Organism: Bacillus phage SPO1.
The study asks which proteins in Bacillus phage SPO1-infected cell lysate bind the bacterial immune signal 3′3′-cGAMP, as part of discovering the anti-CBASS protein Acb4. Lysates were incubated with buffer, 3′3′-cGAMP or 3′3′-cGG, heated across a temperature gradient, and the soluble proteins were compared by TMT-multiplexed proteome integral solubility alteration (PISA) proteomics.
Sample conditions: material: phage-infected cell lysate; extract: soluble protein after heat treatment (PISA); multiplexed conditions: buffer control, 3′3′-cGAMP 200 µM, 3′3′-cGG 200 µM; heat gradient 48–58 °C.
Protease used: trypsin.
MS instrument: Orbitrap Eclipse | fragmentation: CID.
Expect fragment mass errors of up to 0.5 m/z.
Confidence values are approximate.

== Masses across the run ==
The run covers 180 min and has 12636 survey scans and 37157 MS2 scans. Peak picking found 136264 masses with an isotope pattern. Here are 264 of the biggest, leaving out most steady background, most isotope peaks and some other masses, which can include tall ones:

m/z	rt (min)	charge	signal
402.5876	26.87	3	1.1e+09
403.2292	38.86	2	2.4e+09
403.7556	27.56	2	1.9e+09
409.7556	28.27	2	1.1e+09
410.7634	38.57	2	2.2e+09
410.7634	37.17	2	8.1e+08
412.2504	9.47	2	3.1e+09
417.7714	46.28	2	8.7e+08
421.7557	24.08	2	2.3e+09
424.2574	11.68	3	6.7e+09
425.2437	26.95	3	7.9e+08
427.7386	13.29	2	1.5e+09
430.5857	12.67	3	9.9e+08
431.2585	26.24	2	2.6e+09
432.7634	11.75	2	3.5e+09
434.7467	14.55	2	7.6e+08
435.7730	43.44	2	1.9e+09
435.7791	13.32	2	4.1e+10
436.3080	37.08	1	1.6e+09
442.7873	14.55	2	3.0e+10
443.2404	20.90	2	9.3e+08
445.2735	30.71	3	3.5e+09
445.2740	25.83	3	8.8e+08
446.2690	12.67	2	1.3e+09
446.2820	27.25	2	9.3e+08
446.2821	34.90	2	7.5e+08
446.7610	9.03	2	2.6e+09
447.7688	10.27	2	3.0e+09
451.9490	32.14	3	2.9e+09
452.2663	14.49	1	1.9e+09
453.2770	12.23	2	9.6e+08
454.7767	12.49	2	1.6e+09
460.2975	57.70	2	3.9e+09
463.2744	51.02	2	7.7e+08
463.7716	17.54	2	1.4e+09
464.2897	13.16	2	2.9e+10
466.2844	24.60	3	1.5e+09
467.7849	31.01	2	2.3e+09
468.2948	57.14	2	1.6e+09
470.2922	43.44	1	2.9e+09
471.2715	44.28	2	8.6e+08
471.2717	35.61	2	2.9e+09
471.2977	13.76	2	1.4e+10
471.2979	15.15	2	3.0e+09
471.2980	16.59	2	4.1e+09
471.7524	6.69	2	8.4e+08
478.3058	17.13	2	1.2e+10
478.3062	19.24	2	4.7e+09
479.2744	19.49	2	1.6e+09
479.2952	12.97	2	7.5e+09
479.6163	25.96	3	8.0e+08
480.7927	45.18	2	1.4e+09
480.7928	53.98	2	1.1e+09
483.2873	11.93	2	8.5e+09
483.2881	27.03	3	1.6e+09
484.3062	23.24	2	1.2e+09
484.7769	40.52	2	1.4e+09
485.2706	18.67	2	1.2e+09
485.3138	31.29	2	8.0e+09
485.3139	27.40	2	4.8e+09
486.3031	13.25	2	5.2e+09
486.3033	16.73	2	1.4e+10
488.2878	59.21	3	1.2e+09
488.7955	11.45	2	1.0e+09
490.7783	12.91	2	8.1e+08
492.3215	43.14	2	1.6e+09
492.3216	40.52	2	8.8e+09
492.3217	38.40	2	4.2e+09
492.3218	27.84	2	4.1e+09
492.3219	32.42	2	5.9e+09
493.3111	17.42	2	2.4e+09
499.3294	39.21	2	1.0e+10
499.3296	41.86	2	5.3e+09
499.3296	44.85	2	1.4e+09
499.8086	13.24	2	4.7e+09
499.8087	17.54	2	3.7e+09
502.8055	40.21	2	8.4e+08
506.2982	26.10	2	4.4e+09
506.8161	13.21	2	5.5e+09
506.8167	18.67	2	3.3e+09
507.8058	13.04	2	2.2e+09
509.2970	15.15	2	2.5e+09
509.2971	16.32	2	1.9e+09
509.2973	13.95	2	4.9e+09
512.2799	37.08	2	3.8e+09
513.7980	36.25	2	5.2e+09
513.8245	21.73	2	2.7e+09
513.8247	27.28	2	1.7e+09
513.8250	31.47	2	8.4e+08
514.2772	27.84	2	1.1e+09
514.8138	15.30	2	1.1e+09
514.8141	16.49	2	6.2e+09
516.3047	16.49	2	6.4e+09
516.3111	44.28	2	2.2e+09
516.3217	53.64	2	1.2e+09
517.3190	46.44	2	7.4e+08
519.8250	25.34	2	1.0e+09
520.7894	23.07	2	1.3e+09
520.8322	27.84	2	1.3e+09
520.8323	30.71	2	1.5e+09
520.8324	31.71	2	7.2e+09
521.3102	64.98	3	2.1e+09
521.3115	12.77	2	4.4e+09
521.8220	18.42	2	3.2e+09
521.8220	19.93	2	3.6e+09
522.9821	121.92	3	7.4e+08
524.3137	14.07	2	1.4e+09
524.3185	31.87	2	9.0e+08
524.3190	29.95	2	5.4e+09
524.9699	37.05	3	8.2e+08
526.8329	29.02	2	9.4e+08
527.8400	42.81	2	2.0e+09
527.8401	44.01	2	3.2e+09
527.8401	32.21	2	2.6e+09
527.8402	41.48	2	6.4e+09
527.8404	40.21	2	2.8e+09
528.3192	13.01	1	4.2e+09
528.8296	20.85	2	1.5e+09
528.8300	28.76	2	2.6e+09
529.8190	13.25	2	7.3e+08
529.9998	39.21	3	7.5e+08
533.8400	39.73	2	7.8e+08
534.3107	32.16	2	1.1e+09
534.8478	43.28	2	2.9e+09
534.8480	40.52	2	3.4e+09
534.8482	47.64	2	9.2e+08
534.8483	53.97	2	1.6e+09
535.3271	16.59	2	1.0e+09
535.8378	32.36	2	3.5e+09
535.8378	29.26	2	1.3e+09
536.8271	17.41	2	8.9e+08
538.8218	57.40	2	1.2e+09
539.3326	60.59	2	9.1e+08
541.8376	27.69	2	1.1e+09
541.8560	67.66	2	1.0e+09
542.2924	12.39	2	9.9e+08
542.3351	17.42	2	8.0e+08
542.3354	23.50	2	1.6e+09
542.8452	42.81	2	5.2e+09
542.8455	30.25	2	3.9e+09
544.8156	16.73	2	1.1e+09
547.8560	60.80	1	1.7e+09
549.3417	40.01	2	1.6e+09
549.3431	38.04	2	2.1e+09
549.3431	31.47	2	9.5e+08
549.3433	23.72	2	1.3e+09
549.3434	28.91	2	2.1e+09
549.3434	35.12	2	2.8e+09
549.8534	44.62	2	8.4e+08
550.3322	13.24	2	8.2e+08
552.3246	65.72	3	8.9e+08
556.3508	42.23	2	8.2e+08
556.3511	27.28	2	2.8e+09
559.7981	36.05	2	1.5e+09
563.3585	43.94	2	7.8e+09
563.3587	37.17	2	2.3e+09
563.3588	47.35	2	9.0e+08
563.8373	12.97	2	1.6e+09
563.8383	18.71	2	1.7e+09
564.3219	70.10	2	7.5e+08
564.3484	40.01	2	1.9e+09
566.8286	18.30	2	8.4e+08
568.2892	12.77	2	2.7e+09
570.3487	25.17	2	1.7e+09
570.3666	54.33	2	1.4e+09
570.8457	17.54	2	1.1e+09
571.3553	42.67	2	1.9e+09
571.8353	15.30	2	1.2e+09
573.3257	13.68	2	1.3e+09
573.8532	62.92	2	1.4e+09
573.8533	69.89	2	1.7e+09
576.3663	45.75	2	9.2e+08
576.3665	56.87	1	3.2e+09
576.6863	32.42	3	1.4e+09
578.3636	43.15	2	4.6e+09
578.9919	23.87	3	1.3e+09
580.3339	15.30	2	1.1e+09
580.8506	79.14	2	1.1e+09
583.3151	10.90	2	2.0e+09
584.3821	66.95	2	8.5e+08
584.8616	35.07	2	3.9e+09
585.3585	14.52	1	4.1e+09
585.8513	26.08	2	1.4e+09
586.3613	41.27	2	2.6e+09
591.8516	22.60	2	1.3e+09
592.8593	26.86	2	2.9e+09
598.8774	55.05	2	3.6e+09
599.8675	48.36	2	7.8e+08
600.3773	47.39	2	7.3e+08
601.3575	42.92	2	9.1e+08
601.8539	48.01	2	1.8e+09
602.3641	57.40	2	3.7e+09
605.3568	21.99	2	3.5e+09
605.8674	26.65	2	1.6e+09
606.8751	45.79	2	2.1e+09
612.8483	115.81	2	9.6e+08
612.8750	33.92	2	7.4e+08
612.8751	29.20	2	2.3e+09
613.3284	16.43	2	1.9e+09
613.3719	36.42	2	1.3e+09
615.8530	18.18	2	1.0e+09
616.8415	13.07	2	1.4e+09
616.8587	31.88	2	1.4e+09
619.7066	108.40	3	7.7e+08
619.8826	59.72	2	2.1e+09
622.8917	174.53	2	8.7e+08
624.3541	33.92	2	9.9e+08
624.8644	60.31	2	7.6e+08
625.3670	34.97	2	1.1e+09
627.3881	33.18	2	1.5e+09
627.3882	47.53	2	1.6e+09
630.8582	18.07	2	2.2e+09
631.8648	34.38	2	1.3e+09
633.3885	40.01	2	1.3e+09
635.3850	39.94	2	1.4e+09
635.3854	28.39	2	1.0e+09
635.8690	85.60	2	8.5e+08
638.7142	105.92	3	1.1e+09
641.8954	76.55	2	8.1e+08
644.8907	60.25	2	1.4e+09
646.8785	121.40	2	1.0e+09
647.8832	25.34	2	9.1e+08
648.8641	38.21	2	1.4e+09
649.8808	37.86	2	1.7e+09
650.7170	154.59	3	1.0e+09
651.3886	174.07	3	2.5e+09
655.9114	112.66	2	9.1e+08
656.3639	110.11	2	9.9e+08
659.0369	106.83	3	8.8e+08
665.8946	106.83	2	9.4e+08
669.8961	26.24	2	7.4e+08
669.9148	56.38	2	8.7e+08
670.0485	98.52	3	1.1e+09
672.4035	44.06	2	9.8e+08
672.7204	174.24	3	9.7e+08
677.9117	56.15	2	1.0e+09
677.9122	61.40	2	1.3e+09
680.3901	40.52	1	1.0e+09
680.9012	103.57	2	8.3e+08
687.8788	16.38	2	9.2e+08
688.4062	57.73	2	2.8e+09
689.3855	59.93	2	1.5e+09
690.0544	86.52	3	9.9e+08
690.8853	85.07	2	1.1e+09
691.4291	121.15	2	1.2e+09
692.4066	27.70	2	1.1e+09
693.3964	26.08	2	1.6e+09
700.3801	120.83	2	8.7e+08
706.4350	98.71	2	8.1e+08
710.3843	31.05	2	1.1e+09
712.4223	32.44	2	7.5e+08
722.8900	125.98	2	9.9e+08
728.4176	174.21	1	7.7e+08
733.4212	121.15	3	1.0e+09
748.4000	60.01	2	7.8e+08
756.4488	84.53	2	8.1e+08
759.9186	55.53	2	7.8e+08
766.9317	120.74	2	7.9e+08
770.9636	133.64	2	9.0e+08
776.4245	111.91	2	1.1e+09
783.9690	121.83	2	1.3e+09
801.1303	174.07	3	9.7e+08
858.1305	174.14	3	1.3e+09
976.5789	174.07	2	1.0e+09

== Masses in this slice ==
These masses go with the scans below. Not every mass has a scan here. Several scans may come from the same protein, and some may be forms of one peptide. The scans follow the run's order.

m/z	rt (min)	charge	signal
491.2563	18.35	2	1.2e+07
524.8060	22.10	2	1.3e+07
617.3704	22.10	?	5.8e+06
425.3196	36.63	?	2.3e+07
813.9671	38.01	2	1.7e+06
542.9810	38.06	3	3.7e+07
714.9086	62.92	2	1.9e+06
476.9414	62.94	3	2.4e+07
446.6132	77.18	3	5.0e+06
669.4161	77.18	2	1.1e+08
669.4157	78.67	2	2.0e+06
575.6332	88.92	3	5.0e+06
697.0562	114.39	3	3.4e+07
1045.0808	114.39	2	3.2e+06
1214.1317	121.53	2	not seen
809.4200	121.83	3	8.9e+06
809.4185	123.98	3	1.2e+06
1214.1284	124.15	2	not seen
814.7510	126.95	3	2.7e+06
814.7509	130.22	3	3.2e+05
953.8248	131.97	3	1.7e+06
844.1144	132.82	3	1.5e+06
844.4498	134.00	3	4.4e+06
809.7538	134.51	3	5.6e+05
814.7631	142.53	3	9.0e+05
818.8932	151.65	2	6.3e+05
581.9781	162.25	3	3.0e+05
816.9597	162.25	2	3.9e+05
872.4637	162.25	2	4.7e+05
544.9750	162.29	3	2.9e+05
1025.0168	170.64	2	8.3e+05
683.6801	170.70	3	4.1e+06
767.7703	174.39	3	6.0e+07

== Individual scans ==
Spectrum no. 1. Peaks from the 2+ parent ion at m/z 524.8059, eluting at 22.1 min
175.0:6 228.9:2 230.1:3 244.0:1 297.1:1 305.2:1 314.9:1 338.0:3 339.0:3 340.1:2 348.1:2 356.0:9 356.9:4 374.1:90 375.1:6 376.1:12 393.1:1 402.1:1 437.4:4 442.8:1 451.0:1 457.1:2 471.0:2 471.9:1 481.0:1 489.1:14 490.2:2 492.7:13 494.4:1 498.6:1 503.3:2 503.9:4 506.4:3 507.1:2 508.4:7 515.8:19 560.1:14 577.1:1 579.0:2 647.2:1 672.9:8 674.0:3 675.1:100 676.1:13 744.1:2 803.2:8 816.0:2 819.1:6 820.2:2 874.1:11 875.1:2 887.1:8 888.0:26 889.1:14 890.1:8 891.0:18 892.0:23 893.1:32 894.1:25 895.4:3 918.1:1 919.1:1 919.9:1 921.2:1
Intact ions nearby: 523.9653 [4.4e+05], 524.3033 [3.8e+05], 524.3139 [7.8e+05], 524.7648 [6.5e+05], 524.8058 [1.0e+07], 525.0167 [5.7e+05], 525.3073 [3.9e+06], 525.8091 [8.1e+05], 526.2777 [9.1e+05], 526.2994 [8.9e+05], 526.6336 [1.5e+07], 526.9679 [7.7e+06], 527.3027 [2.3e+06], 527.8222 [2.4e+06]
Best hit: (+304.21)-AIADQAR
Certainty: 0.95
Ion assignments:
* 175.0 = y1
* 348.1 = a1
* 356.0 = y3-H2O
* 374.1 = y3
* 375.1 = y3 M+1
* 376.1 = b1
* 489.1 = b2 or y4
* 515.8 = parent-H2O++
* 560.1 = b3 or y5
* 672.9 = y6
* 674.0 = y6 M+1
* 675.1 = b4
* 676.1 = b4 M+1
* 803.2 = b5
* 874.1 = b6
* 875.1 = b6 M+1

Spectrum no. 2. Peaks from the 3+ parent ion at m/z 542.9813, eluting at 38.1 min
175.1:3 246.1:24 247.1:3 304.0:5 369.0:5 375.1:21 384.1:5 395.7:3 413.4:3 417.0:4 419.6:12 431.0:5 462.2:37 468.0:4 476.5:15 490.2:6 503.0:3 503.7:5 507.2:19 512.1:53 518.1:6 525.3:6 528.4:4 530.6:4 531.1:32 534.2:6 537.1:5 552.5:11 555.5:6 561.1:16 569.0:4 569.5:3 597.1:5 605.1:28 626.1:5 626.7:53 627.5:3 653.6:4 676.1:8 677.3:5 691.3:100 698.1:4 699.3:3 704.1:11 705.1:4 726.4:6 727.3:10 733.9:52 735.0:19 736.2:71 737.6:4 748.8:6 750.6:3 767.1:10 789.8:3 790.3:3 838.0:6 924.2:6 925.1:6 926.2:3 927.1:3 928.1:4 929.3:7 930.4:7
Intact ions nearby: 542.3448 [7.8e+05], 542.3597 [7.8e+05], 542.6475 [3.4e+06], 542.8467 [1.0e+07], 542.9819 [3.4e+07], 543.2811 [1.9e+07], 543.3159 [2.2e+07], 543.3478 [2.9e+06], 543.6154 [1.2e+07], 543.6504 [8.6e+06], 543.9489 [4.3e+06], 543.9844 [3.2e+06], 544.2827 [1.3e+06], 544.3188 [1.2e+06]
Best hit: (+304.21)-K(+304.21)ADTLDEAR
Certainty: 0.99
Ion assignments:
* 175.1 = y1
* 246.1 = y2
* 375.1 = y3
* 462.2 = b3++
* 490.2 = y4
* 561.1 = b5-NH3++
* 626.7 = b6++
* 691.3 = b7++
* 704.1 = y6
* 705.1 = y6 M+1
* 727.3 = b8++

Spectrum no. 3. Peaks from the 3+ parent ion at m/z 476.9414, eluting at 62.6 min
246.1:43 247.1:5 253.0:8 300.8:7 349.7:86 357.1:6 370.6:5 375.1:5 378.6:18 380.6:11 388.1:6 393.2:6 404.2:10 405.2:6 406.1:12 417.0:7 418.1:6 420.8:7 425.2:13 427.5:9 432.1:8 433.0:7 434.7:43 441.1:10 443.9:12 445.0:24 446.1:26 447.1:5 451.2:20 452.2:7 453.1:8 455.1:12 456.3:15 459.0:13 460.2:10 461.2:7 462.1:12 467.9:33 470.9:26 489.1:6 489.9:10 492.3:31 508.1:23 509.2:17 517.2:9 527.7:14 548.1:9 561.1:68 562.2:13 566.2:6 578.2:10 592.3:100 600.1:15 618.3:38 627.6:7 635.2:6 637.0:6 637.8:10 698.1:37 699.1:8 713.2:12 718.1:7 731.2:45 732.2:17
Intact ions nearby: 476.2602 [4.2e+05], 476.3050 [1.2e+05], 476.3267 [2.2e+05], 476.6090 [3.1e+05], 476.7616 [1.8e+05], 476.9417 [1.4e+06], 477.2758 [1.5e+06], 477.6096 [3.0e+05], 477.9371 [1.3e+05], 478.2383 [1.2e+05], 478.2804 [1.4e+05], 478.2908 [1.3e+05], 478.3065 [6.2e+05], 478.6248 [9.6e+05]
Best hit: (+304.21)-VITIHDAEAR
Certainty: 0.99
Ion assignments:
* 246.1 = y2
* 349.7 = y6++
* 375.1 = y3
* 404.2 = b1
* 406.1 = y7++
* 434.7 = b5++
* 446.1 = y4
* 447.1 = y4 M+1
* 470.9 = parent-H2O+++
* 492.3 = b6++
* 517.2 = b2
* 527.7 = b7++
* 561.1 = y5
* 562.2 = y5 M+1
* 592.3 = b8++
* 618.3 = b3
* 698.1 = y6
* 699.1 = y6 M+1

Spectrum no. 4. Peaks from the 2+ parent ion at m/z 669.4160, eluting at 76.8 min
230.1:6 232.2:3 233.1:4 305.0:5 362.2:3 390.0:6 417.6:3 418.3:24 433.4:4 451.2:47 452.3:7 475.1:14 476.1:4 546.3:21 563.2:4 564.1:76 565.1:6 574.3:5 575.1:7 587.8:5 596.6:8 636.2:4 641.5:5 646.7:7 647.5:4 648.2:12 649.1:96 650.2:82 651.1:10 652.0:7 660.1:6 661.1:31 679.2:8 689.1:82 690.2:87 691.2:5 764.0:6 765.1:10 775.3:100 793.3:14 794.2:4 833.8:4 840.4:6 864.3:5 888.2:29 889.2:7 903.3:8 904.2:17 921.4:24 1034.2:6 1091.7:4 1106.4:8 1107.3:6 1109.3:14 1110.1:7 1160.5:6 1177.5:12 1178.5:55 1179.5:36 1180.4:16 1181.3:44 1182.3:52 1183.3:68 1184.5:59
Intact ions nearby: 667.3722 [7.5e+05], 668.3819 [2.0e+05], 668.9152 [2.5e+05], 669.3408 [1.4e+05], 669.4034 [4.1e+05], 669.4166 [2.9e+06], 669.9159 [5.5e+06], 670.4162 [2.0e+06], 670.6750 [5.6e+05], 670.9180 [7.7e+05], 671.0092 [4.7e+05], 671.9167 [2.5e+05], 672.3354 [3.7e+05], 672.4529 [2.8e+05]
Best hit: (+304.21)-GIVDPTK(+304.21)
Certainty: 0.85
Ion assignments:
* 362.2 = b1
* 451.2 = y1
* 452.3 = y1 M+1
* 475.1 = b2
* 476.1 = b2 M+1
* 546.3 = a3
* 574.3 = b3
* 649.1 = y3
* 661.1 = parent-NH3++
* 689.1 = b4

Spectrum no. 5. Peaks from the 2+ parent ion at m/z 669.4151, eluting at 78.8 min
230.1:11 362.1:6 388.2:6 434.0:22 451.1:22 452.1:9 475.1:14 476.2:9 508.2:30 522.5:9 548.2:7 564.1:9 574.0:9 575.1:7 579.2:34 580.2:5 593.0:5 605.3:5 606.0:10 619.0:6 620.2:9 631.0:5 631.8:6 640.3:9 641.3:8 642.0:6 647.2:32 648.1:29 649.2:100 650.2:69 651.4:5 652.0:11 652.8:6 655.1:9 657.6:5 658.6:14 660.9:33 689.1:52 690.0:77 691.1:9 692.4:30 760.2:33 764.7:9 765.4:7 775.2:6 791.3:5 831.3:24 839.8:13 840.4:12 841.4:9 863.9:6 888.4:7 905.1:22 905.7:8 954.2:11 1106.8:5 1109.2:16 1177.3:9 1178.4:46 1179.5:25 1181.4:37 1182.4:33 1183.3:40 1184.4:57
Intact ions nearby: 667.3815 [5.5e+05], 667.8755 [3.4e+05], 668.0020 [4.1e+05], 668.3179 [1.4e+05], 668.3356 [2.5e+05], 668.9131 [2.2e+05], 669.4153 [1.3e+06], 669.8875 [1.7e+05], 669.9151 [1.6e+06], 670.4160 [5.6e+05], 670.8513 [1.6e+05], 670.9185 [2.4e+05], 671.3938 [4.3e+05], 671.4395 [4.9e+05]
Same precursor as scan 4, but 2 min later. The peaks in common include that scan's b1, b2, b3, b4, y1 and y3.
Best hit: (+304.21)-GIVDPTK(+304.21)
Certainty: 0.90
Ion assignments:
* 362.1 = b1
* 434.0 = y1-NH3
* 451.1 = y1
* 452.1 = y1 M+1
* 475.1 = b2
* 574.0 = b3
* 649.2 = y3
* 689.1 = b4

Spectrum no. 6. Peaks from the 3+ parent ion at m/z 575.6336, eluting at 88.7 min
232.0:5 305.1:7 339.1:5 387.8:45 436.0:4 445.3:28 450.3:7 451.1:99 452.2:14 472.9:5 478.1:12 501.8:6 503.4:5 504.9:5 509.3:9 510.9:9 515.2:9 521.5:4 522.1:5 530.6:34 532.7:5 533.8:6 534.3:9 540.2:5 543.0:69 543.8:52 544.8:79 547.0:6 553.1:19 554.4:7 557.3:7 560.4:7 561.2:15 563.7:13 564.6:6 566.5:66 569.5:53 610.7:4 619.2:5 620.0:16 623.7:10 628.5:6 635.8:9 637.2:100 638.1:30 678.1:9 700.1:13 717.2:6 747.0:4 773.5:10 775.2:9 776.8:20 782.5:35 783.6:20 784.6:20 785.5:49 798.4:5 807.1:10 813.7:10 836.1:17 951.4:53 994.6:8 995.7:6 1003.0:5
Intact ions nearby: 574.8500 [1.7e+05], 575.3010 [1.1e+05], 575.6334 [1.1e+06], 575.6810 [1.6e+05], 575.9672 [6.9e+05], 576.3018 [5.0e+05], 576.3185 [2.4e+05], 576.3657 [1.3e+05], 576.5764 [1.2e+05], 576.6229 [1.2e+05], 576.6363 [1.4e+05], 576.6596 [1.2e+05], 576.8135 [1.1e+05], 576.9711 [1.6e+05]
Best hit: (+304.21)-WESEDHWK(+304.21)
Certainty: 0.99
Ion assignments:
* 387.8 = y3++
* 445.3 = y4++
* 451.1 = y1
* 452.2 = y1 M+1
* 544.8 = b6++
* 553.1 = y6++
* 569.5 = parent-H2O+++
* 619.2 = y2-H2O
* 620.0 = b2
* 637.2 = y2
* 638.1 = y2 M+1
* 836.1 = b4
* 951.4 = b5

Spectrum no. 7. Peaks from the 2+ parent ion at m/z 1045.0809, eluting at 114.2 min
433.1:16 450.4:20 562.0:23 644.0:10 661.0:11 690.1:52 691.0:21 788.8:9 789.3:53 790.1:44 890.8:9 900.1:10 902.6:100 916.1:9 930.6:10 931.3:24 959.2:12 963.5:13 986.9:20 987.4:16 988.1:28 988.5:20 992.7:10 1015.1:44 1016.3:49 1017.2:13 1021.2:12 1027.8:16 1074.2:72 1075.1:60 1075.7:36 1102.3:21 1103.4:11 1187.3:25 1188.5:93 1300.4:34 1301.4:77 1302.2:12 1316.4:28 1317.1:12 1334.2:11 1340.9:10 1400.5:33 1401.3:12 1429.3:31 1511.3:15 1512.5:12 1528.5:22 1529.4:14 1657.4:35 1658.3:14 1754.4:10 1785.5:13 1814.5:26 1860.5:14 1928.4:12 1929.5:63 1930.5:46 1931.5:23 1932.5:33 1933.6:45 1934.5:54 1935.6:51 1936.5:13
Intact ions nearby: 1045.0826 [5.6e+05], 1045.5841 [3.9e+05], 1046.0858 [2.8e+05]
Best hit: (+304.21)-QEQVLLSGGVIQQETR
Certainty: 0.99
Ion assignments:
* 433.1 = b1
* 562.0 = b2
* 644.0 = y5-NH3
* 661.0 = y5
* 690.1 = b3
* 691.0 = b3 M+1
* 789.3 = b4
* 987.4 = y9 or a6
* 1015.1 = b6
* 1074.2 = y10
* 1075.1 = y10 M+1
* 1102.3 = b7
* 1103.4 = b7 M+1
* 1187.3 = y11
* 1300.4 = y12

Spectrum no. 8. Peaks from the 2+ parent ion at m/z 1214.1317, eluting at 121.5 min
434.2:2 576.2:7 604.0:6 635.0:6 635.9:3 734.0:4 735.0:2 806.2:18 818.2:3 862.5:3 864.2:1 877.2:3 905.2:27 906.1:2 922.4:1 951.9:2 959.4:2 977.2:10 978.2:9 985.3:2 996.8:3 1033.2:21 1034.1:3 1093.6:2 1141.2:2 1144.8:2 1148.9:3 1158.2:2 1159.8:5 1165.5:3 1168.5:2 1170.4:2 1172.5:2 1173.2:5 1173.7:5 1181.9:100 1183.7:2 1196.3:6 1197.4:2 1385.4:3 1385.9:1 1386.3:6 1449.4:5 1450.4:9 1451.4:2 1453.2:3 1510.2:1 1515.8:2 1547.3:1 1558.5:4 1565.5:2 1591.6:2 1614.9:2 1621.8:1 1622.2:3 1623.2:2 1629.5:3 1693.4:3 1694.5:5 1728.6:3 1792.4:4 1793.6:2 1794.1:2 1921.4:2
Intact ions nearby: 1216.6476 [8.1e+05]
Best hit: (+304.21)-TNDVAGDGTTTATVLAQAM(+15.99)IR as its M+1 isotope
Certainty: 0.65
Ion assignments:
* 635.0 = b3
* 635.9 = b3 M+1
* 734.0 = b4
* 735.0 = b4 M+1
* 818.2 = y7
* 977.2 = b7
* 1449.4 = y14

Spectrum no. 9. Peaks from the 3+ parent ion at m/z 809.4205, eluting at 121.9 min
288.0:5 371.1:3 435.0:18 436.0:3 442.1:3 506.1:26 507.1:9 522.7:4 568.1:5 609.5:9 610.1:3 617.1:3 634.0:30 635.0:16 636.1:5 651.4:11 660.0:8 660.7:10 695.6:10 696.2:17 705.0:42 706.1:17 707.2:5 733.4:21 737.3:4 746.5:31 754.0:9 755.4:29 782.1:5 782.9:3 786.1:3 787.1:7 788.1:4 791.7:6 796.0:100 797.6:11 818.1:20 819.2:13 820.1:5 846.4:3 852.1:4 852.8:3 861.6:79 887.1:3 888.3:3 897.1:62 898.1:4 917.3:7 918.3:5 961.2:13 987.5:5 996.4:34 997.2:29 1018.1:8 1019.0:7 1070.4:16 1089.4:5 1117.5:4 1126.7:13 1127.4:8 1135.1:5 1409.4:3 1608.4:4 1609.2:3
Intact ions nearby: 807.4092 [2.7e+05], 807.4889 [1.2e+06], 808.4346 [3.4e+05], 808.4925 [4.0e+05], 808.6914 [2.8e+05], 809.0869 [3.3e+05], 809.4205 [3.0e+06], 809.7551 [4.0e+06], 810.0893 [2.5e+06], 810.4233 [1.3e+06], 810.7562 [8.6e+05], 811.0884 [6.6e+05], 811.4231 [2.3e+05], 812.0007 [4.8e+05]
Best hit: (+304.21)-TNDVAGDGTTTATVLAQAM(+15.99)IR
Certainty: 0.99
Ion assignments:
* 288.0 = y2
* 435.0 = y3
* 436.0 = y3 M+1
* 506.1 = y4
* 507.1 = y4 M+1
* 609.5 = b10-H2O++
* 634.0 = y5
* 660.0 = b11-H2O++
* 695.6 = b12-H2O++
* 705.0 = y6
* 706.1 = y6 M+1
* 746.5 = b13-H2O++
* 755.4 = b13++
* 787.1 = b5-H2O
* 796.0 = b14-H2O++
* 818.1 = y7
* 819.2 = y7 M+1
* 861.6 = b15++
* 897.1 = b16++
* 917.3 = y8
* 918.3 = y8 M+1
* 961.2 = b17++
* 987.5 = b18-H2O++
* 996.4 = b18++
* 1018.1 = y9
* 1070.4 = b19++
* 1089.4 = y10
* 1126.7 = b20++
* 1608.4 = b14
* 1609.2 = b14 M+1

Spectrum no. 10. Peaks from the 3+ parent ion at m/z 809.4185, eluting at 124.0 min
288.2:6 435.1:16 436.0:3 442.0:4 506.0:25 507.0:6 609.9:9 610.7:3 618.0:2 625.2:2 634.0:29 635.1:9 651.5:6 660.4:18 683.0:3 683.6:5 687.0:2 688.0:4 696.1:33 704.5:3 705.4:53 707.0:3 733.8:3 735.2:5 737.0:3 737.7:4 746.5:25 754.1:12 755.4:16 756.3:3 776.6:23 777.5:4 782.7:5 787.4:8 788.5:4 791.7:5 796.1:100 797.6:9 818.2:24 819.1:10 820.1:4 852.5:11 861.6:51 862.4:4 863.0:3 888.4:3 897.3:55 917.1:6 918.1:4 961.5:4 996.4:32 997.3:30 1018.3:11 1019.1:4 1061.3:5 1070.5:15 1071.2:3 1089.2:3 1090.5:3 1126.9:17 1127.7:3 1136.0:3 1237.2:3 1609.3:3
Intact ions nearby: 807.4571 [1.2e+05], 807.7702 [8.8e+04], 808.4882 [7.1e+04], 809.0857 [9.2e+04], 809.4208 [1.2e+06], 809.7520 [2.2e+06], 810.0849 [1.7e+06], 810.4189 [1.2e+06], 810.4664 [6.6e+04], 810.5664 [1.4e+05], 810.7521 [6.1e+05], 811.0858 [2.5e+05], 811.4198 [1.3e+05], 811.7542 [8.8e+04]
Same precursor as scan 9, but 2 min later. Recurring here: that scan's y3, y4, y5, y6, y7, y8, y9 and y10.
Best hit: (+304.21)-TNDVAGDGTTTATVLAQAM(+15.99)IR
Certainty: 0.99
Ion assignments:
* 435.1 = y3
* 436.0 = y3 M+1
* 506.0 = y4
* 507.0 = y4 M+1
* 609.9 = b10-H2O++
* 618.0 = b3-NH3
* 634.0 = y5
* 704.5 = b12++
* 705.4 = y6
* 746.5 = b13-H2O++ or b13-NH3++
* 755.4 = b13++
* 782.7 = y15++
* 787.4 = b5-H2O
* 788.5 = b5-H2O M+1
* 796.1 = b14-H2O++
* 818.2 = y7
* 819.1 = y7 M+1
* 852.5 = b15-H2O++
* 861.6 = b15++
* 897.3 = b16++
* 917.1 = y8
* 918.1 = y8 M+1
* 996.4 = b18++
* 1018.3 = y9
* 1019.1 = y9 M+1
* 1070.5 = b19++
* 1089.2 = y10
* 1126.9 = b20++

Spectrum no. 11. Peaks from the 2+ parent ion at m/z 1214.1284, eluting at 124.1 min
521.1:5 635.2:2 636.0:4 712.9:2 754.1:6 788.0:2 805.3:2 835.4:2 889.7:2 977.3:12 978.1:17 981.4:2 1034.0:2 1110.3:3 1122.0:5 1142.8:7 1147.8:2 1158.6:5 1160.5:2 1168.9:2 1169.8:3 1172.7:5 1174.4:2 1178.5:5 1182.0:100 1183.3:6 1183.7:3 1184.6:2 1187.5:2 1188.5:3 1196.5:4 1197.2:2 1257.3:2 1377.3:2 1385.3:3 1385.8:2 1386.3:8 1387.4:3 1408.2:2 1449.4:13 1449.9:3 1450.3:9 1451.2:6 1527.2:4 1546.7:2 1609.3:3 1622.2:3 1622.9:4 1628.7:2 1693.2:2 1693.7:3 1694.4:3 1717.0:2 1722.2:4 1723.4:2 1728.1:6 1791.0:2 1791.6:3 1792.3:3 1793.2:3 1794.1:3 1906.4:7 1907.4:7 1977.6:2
Best hit: (+304.21)-TNDVAGDGTTTATVLAQAM(+15.99)IR as its M+1 isotope
Certainty: 0.70
Ion assignments:
* 1622.2 = y16
* 1693.2 = y17
* 1722.2 = b15
* 1723.4 = b15 M+1
* 1792.3 = y18

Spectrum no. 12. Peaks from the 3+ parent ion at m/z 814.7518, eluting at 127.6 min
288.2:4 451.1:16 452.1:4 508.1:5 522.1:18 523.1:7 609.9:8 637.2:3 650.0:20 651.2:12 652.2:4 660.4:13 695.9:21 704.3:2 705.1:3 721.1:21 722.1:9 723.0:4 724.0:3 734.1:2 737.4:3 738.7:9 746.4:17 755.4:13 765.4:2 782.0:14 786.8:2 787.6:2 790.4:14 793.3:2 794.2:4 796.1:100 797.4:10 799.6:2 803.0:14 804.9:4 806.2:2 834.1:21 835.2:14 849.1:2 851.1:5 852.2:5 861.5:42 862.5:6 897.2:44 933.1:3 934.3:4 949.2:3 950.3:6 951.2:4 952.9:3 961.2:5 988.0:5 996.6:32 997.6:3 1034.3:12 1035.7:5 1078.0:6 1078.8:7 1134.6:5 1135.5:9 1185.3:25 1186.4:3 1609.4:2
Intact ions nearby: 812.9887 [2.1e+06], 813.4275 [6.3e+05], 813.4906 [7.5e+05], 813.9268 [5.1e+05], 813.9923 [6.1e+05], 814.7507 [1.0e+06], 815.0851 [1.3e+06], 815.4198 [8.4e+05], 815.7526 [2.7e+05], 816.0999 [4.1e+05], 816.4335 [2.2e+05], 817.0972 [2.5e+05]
Compared with scan 9, this peptide measures about 15.99 Da heavier. Recurring here: that scan's b13++, b15++, b16++, b18++ and y2. Moved by the same mass, divided by the ion's charge: that scan's b19++ to 1078.0, b20++ to 1134.6, y3 to 451.1, y4 to 522.1, y5 to 650.0.
Best hit: (+304.21)-TNDVAGDGTTTATVLAQAM(+31.99)IR
Certainty: 0.90
Ion assignments:
* 288.2 = y2
* 451.1 = y3
* 452.1 = y3 M+1
* 522.1 = y4
* 523.1 = y4 M+1
* 650.0 = y5
* 660.4 = b11-H2O++
* 695.9 = b12-H2O++ or y13-H2O++
* 721.1 = y6
* 722.1 = y6 M+1
* 734.1 = b4
* 746.4 = b13-H2O++
* 755.4 = b13++
* 782.0 = y15-H2O++
* 790.4 = y15++
* 796.1 = b14-H2O++
* 804.9 = b14++
* 834.1 = y7
* 835.2 = y7 M+1
* 852.2 = b15-H2O++
* 861.5 = b15++
* 897.2 = b16++
* 996.6 = b18++
* 1034.3 = y9 or b8
* 1078.0 = b19++
* 1134.6 = b20++
* 1135.5 = b9

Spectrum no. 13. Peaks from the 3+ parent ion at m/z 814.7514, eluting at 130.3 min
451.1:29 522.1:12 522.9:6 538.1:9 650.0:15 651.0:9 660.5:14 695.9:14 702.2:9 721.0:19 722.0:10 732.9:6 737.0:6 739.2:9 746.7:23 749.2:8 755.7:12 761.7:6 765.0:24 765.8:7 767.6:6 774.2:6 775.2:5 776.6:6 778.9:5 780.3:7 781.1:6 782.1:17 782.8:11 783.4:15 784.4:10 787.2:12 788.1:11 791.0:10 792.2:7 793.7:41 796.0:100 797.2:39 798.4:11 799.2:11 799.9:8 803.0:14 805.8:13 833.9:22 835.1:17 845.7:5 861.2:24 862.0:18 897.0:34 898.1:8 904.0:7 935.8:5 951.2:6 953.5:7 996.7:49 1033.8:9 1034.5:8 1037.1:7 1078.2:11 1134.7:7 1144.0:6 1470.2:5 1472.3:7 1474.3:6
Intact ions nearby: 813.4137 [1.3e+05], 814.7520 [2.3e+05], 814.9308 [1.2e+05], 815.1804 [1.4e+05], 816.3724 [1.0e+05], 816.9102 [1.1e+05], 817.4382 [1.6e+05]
Best hit: (+304.21)-TNDVAGDGTTTATVLAQAM(+31.99)IR
Certainty: 0.40
Ion assignments:
* 451.1 = y3
* 522.1 = y4
* 650.0 = y5
* 695.9 = b12-H2O++ or y13-H2O++
* 721.0 = y6
* 722.0 = y6 M+1
* 755.7 = b13++
* 787.2 = b5-H2O
* 791.0 = y15++
* 796.0 = b14-H2O++
* 845.7 = y17-H2O++
* 861.2 = b15++
* 897.0 = b16++
* 996.7 = b18++
* 1078.2 = b19++
* 1134.7 = b20++

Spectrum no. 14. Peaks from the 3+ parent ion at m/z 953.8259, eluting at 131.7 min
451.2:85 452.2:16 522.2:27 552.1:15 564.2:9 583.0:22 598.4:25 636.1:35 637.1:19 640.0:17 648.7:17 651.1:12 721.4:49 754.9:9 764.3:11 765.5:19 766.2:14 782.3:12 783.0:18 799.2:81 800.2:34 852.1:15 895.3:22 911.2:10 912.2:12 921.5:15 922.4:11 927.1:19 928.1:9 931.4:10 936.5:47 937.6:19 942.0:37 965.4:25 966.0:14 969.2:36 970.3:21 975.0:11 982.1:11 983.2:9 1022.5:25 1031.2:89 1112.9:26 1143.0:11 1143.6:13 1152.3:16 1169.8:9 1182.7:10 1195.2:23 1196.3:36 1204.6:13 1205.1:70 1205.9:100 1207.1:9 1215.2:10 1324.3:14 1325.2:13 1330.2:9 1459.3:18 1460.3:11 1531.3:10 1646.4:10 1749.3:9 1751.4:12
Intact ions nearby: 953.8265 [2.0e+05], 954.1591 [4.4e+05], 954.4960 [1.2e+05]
Best hit: (+304.21)-DYSLQANVTYADGSTGIYNAK(+304.21)
Certainty: 0.99
Ion assignments:
* 451.2 = y1
* 452.2 = y1 M+1
* 522.2 = y2
* 583.0 = b2
* 636.1 = y3
* 637.1 = y3 M+1
* 721.4 = b10-H2O++
* 765.5 = b11++
* 782.3 = y12++ or y4-NH3
* 799.2 = y4
* 800.2 = y4 M+1
* 852.1 = b13++
* 895.3 = b14++ or y5-NH3
* 911.2 = b5
* 912.2 = y5
* 965.4 = b16-H2O++ or b6-NH3
* 969.2 = y6
* 970.3 = y6 M+1
* 975.0 = y16++
* 982.1 = b6
* 1031.2 = b17++
* 1169.8 = b19++
* 1195.2 = b8
* 1205.1 = b20++
* 1459.3 = b10
* 1460.3 = b10 M+1

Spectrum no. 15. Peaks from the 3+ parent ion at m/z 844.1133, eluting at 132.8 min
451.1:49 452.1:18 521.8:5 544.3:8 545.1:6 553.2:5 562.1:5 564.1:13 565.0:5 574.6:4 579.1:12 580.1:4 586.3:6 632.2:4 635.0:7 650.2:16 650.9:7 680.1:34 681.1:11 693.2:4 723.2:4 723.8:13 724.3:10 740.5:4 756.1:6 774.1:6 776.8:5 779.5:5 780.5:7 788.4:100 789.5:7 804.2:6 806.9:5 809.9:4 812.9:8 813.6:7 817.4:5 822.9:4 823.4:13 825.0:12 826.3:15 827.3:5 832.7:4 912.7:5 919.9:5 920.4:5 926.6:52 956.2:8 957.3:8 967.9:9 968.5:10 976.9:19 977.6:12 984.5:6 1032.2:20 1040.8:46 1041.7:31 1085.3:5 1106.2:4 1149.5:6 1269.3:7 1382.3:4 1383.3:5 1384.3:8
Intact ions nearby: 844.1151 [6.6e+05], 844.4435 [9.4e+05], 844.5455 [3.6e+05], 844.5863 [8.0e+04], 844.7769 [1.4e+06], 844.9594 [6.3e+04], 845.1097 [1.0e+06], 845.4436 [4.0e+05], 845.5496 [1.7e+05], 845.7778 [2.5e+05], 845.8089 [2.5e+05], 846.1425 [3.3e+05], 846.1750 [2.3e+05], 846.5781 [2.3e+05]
Best hit: (+304.21)-M(+15.99)PDQLTVYNPATGEEIK(+304.21)
Certainty: 0.70
Ion assignments:
* 451.1 = y1
* 564.1 = y2
* 565.0 = y2 M+1
* 574.6 = y8++
* 693.2 = y3
* 740.5 = b10++
* 813.6 = y12++
* 826.3 = b12++
* 1040.8 = b16++

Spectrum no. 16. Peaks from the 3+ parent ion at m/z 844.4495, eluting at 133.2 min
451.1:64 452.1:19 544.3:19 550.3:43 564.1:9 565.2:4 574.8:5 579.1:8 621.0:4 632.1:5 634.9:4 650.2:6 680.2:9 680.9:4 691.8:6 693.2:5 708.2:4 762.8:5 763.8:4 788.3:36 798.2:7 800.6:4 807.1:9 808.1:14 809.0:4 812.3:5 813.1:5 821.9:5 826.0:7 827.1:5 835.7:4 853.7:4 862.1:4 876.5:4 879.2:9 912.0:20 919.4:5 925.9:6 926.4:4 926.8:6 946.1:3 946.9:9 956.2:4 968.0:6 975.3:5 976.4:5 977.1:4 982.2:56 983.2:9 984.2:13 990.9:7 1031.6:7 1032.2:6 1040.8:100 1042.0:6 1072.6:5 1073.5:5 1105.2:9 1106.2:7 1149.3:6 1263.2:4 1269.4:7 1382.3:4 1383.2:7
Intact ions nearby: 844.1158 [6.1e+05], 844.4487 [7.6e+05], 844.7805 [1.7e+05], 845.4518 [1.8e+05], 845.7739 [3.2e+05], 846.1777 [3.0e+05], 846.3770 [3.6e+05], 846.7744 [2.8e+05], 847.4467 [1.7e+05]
Best hit: (+304.21)-M(+15.99)PDQLTVYNPATGEEIK(+304.21) as its M+1 isotope
Certainty: 0.99
Ion assignments:
* 451.1 = y1
* 564.1 = y2
* 565.2 = y2 M+1
* 574.8 = y8++
* 693.2 = y3
* 762.8 = y11++
* 879.2 = y5
* 984.2 = b15++
* 1040.8 = b16++
* 1105.2 = b7
* 1106.2 = b7 M+1
* 1382.3 = b9

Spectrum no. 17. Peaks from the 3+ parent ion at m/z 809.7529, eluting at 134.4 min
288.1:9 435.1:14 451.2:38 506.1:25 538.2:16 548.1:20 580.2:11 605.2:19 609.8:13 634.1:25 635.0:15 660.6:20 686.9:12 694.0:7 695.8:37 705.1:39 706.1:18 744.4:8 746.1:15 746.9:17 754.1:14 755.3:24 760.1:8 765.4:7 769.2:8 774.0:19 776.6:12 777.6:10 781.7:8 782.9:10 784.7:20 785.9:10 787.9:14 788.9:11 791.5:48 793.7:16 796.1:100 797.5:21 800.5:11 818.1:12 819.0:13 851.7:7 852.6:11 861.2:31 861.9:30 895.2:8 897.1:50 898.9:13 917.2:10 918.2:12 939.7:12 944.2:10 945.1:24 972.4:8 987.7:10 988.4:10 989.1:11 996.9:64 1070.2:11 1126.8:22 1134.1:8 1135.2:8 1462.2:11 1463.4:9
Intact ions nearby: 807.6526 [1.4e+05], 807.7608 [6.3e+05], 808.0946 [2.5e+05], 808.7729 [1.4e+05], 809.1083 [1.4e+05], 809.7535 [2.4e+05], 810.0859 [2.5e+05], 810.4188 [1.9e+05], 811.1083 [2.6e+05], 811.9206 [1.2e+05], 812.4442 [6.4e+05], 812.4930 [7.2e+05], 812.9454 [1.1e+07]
Best hit: (+304.21)-TNDVAGDGTTTATVLAQAM(+15.99)IR as its M+1 isotope
Certainty: 0.30
Ion assignments:
* 288.1 = y2
* 435.1 = y3
* 506.1 = y4
* 609.8 = b10-H2O++
* 634.1 = y5
* 695.8 = b12-H2O++
* 705.1 = y6
* 706.1 = y6 M+1
* 755.3 = b13++
* 782.9 = y15++
* 796.1 = b14-H2O++
* 818.1 = y7
* 861.2 = b15++
* 897.1 = b16++
* 917.2 = y8
* 996.9 = b18++
* 1070.2 = b19++
* 1126.8 = b20++
* 1135.2 = b9

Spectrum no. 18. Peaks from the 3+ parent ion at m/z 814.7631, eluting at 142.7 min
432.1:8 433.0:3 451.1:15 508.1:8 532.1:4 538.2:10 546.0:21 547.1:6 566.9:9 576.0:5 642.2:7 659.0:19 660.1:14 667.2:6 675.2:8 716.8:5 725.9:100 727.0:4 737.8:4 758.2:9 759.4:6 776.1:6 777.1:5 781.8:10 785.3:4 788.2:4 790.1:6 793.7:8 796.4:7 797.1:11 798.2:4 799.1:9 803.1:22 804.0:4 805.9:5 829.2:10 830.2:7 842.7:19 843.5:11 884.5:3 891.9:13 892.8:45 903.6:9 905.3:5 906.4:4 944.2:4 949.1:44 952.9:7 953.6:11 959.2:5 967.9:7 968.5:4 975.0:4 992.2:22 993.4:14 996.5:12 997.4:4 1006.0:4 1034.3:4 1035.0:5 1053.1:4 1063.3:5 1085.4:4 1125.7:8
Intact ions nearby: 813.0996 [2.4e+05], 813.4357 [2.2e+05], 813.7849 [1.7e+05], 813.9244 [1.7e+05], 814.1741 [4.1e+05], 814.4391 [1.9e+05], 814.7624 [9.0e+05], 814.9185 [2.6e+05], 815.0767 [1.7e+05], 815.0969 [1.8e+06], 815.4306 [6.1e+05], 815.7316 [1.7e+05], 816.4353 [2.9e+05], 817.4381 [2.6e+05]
Best hit: (+304.21)-DGVVTEGTSSNVYAVINGTVR
Certainty: 0.99
Ion assignments:
* 432.1 = y4
* 433.0 = y4 M+1
* 546.0 = y5
* 547.1 = y5 M+1
* 576.0 = b3
* 659.0 = y6
* 675.2 = b4
* 725.9 = b12++
* 758.2 = y7
* 776.1 = b5
* 829.2 = y8
* 842.7 = b14++
* 892.8 = b15++
* 905.3 = b6
* 906.4 = b6 M+1
* 944.2 = b7-H2O
* 949.1 = b16++
* 992.2 = y9
* 993.4 = y9 M+1
* 1063.3 = b8

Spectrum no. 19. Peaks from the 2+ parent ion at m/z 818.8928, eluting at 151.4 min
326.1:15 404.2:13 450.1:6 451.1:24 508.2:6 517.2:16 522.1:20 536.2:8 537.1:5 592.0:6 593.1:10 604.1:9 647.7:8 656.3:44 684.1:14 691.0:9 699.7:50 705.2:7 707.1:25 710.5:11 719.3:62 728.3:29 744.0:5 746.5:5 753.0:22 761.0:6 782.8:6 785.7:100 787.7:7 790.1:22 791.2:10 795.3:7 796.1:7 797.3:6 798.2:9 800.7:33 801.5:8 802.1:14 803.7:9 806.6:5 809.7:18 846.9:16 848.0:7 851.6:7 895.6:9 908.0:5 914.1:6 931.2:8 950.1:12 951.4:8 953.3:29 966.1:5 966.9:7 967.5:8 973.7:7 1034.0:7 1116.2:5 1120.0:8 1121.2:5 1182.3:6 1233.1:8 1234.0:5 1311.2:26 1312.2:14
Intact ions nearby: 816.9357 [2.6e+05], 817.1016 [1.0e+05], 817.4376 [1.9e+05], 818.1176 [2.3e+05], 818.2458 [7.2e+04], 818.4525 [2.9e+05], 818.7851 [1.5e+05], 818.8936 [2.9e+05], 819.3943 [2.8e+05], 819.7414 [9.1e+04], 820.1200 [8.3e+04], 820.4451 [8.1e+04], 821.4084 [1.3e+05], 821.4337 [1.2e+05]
Best hit: (+304.21)-VISWYDNESGY
Certainty: 0.99
Ion assignments:
* 326.1 = y3
* 404.2 = b1
* 517.2 = b2
* 604.1 = b3
* 684.1 = y6
* 790.1 = b4
* 791.2 = b4 M+1
* 809.7 = parent-H2O++
* 846.9 = y7
* 848.0 = y7 M+1
* 953.3 = b5
* 1120.0 = y9
* 1121.2 = y9 M+1
* 1182.3 = b7
* 1233.1 = y10
* 1234.0 = y10 M+1
* 1311.2 = b8
* 1312.2 = b8 M+1

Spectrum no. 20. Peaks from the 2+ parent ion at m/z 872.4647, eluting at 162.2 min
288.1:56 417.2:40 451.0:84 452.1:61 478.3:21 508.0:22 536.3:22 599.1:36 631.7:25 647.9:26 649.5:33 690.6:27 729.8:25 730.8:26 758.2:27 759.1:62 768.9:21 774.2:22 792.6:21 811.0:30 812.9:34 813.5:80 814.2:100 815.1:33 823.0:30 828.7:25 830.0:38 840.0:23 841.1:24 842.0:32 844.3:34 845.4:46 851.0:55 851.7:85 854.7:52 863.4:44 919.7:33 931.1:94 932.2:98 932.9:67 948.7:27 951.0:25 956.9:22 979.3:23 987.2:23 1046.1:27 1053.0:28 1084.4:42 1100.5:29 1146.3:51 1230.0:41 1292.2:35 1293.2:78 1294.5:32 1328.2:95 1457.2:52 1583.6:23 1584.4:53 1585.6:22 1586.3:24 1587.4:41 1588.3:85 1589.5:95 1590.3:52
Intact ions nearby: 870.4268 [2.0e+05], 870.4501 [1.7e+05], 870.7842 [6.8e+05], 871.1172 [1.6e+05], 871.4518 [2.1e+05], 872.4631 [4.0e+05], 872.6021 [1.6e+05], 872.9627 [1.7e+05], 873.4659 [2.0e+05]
Best hit: (+304.21)-FFVDTANIDEIR
Certainty: 0.99
Ion assignments:
* 288.1 = y2
* 417.2 = y3
* 599.1 = b2
* 759.1 = y6
* 813.5 = b4
* 863.4 = parent-H2O++
* 931.1 = y8
* 1046.1 = y9

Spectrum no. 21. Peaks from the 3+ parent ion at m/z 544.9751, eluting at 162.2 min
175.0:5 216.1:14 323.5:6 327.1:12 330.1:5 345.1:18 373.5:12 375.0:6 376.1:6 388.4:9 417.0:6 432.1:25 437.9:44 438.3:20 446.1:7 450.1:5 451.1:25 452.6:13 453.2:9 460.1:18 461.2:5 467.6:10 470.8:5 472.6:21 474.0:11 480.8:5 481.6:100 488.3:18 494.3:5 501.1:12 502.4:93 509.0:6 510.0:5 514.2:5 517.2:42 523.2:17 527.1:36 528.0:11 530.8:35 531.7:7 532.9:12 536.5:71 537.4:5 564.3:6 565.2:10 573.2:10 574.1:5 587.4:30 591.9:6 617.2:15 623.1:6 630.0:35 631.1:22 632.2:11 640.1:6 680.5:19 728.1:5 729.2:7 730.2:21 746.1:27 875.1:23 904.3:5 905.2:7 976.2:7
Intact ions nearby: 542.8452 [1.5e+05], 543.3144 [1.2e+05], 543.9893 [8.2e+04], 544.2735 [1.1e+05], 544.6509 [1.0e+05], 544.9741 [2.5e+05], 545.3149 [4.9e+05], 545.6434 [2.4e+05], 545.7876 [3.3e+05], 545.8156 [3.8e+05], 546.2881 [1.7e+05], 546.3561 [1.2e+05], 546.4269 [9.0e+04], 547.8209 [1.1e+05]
Best hit: (+304.21)-DLIEEVGLDAVR
Certainty: 0.90
Ion assignments:
* 175.0 = y1
* 327.1 = y3-H2O
* 345.1 = y3
* 460.1 = y4
* 461.2 = y4 M+1
* 494.3 = y9++
* 502.4 = b6++
* 530.8 = b7++
* 573.2 = y5
* 587.4 = b8++
* 630.0 = y6
* 680.5 = b10++
* 729.2 = y7
* 730.2 = b11++
* 904.3 = b5

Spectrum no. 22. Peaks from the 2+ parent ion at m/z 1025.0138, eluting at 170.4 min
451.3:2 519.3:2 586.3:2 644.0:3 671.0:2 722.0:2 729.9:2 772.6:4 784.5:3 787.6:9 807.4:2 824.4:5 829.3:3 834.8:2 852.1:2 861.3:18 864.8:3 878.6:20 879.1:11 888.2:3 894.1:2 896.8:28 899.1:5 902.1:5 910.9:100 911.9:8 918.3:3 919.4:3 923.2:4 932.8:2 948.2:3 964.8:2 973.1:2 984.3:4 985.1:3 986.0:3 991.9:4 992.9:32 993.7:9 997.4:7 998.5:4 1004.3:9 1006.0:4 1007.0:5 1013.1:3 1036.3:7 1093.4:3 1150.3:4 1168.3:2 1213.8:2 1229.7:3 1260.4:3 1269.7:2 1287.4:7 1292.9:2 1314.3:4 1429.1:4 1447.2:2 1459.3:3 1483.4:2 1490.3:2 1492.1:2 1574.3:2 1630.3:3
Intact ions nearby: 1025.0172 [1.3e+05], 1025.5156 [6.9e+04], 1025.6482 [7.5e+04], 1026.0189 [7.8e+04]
Best hit: (+304.21)-DVTGFVLGGHGDDM(+15.99)VPL
Certainty: 0.99
Ion assignments:
* 787.6 = b13++
* 861.3 = b14++
* 899.1 = y8
* 910.9 = b15++
* 923.2 = b6
* 1013.1 = y10
* 1036.3 = b7
* 1093.4 = b8
* 1150.3 = b9
* 1287.4 = b10

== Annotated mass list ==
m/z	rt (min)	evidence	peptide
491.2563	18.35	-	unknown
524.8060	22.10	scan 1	(+304.21)-AIADQAR
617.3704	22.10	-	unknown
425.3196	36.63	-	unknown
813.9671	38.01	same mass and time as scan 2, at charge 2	(+304.21)-K(+304.21)ADTLDEAR
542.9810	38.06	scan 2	(+304.21)-K(+304.21)ADTLDEAR
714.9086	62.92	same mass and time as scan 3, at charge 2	(+304.21)-VITIHDAEAR
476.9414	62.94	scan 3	(+304.21)-VITIHDAEAR
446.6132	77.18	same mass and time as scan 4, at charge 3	(+304.21)-GIVDPTK(+304.21)
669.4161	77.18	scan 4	(+304.21)-GIVDPTK(+304.21)
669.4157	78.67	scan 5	(+304.21)-GIVDPTK(+304.21)
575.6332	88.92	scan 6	(+304.21)-WESEDHWK(+304.21)
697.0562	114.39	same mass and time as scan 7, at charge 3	(+304.21)-QEQVLLSGGVIQQETR
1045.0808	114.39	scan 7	(+304.21)-QEQVLLSGGVIQQETR
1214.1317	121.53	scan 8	(+304.21)-TNDVAGDGTTTATVLAQAM(+15.99)IR as its M+1 isotope (uncertain)
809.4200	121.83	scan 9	(+304.21)-TNDVAGDGTTTATVLAQAM(+15.99)IR
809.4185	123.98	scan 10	(+304.21)-TNDVAGDGTTTATVLAQAM(+15.99)IR
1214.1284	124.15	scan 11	(+304.21)-TNDVAGDGTTTATVLAQAM(+15.99)IR as its M+1 isotope (uncertain)
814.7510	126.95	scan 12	(+304.21)-TNDVAGDGTTTATVLAQAM(+31.99)IR
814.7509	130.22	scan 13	(+304.21)-TNDVAGDGTTTATVLAQAM(+31.99)IR (only a guess)
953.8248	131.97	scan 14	(+304.21)-DYSLQANVTYADGSTGIYNAK(+304.21)
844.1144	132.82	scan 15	(+304.21)-M(+15.99)PDQLTVYNPATGEEIK(+304.21) (uncertain)
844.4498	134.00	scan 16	(+304.21)-M(+15.99)PDQLTVYNPATGEEIK(+304.21) as its M+1 isotope
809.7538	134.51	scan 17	(+304.21)-TNDVAGDGTTTATVLAQAM(+15.99)IR as its M+1 isotope (only a guess)
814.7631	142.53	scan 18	(+304.21)-DGVVTEGTSSNVYAVINGTVR
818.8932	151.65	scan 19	(+304.21)-VISWYDNESGY
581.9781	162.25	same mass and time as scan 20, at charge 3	(+304.21)-FFVDTANIDEIR
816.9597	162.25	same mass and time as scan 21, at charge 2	(+304.21)-DLIEEVGLDAVR
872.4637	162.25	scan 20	(+304.21)-FFVDTANIDEIR
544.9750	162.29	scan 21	(+304.21)-DLIEEVGLDAVR
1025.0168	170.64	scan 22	(+304.21)-DVTGFVLGGHGDDM(+15.99)VPL
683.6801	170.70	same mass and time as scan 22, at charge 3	(+304.21)-DVTGFVLGGHGDDM(+15.99)VPL
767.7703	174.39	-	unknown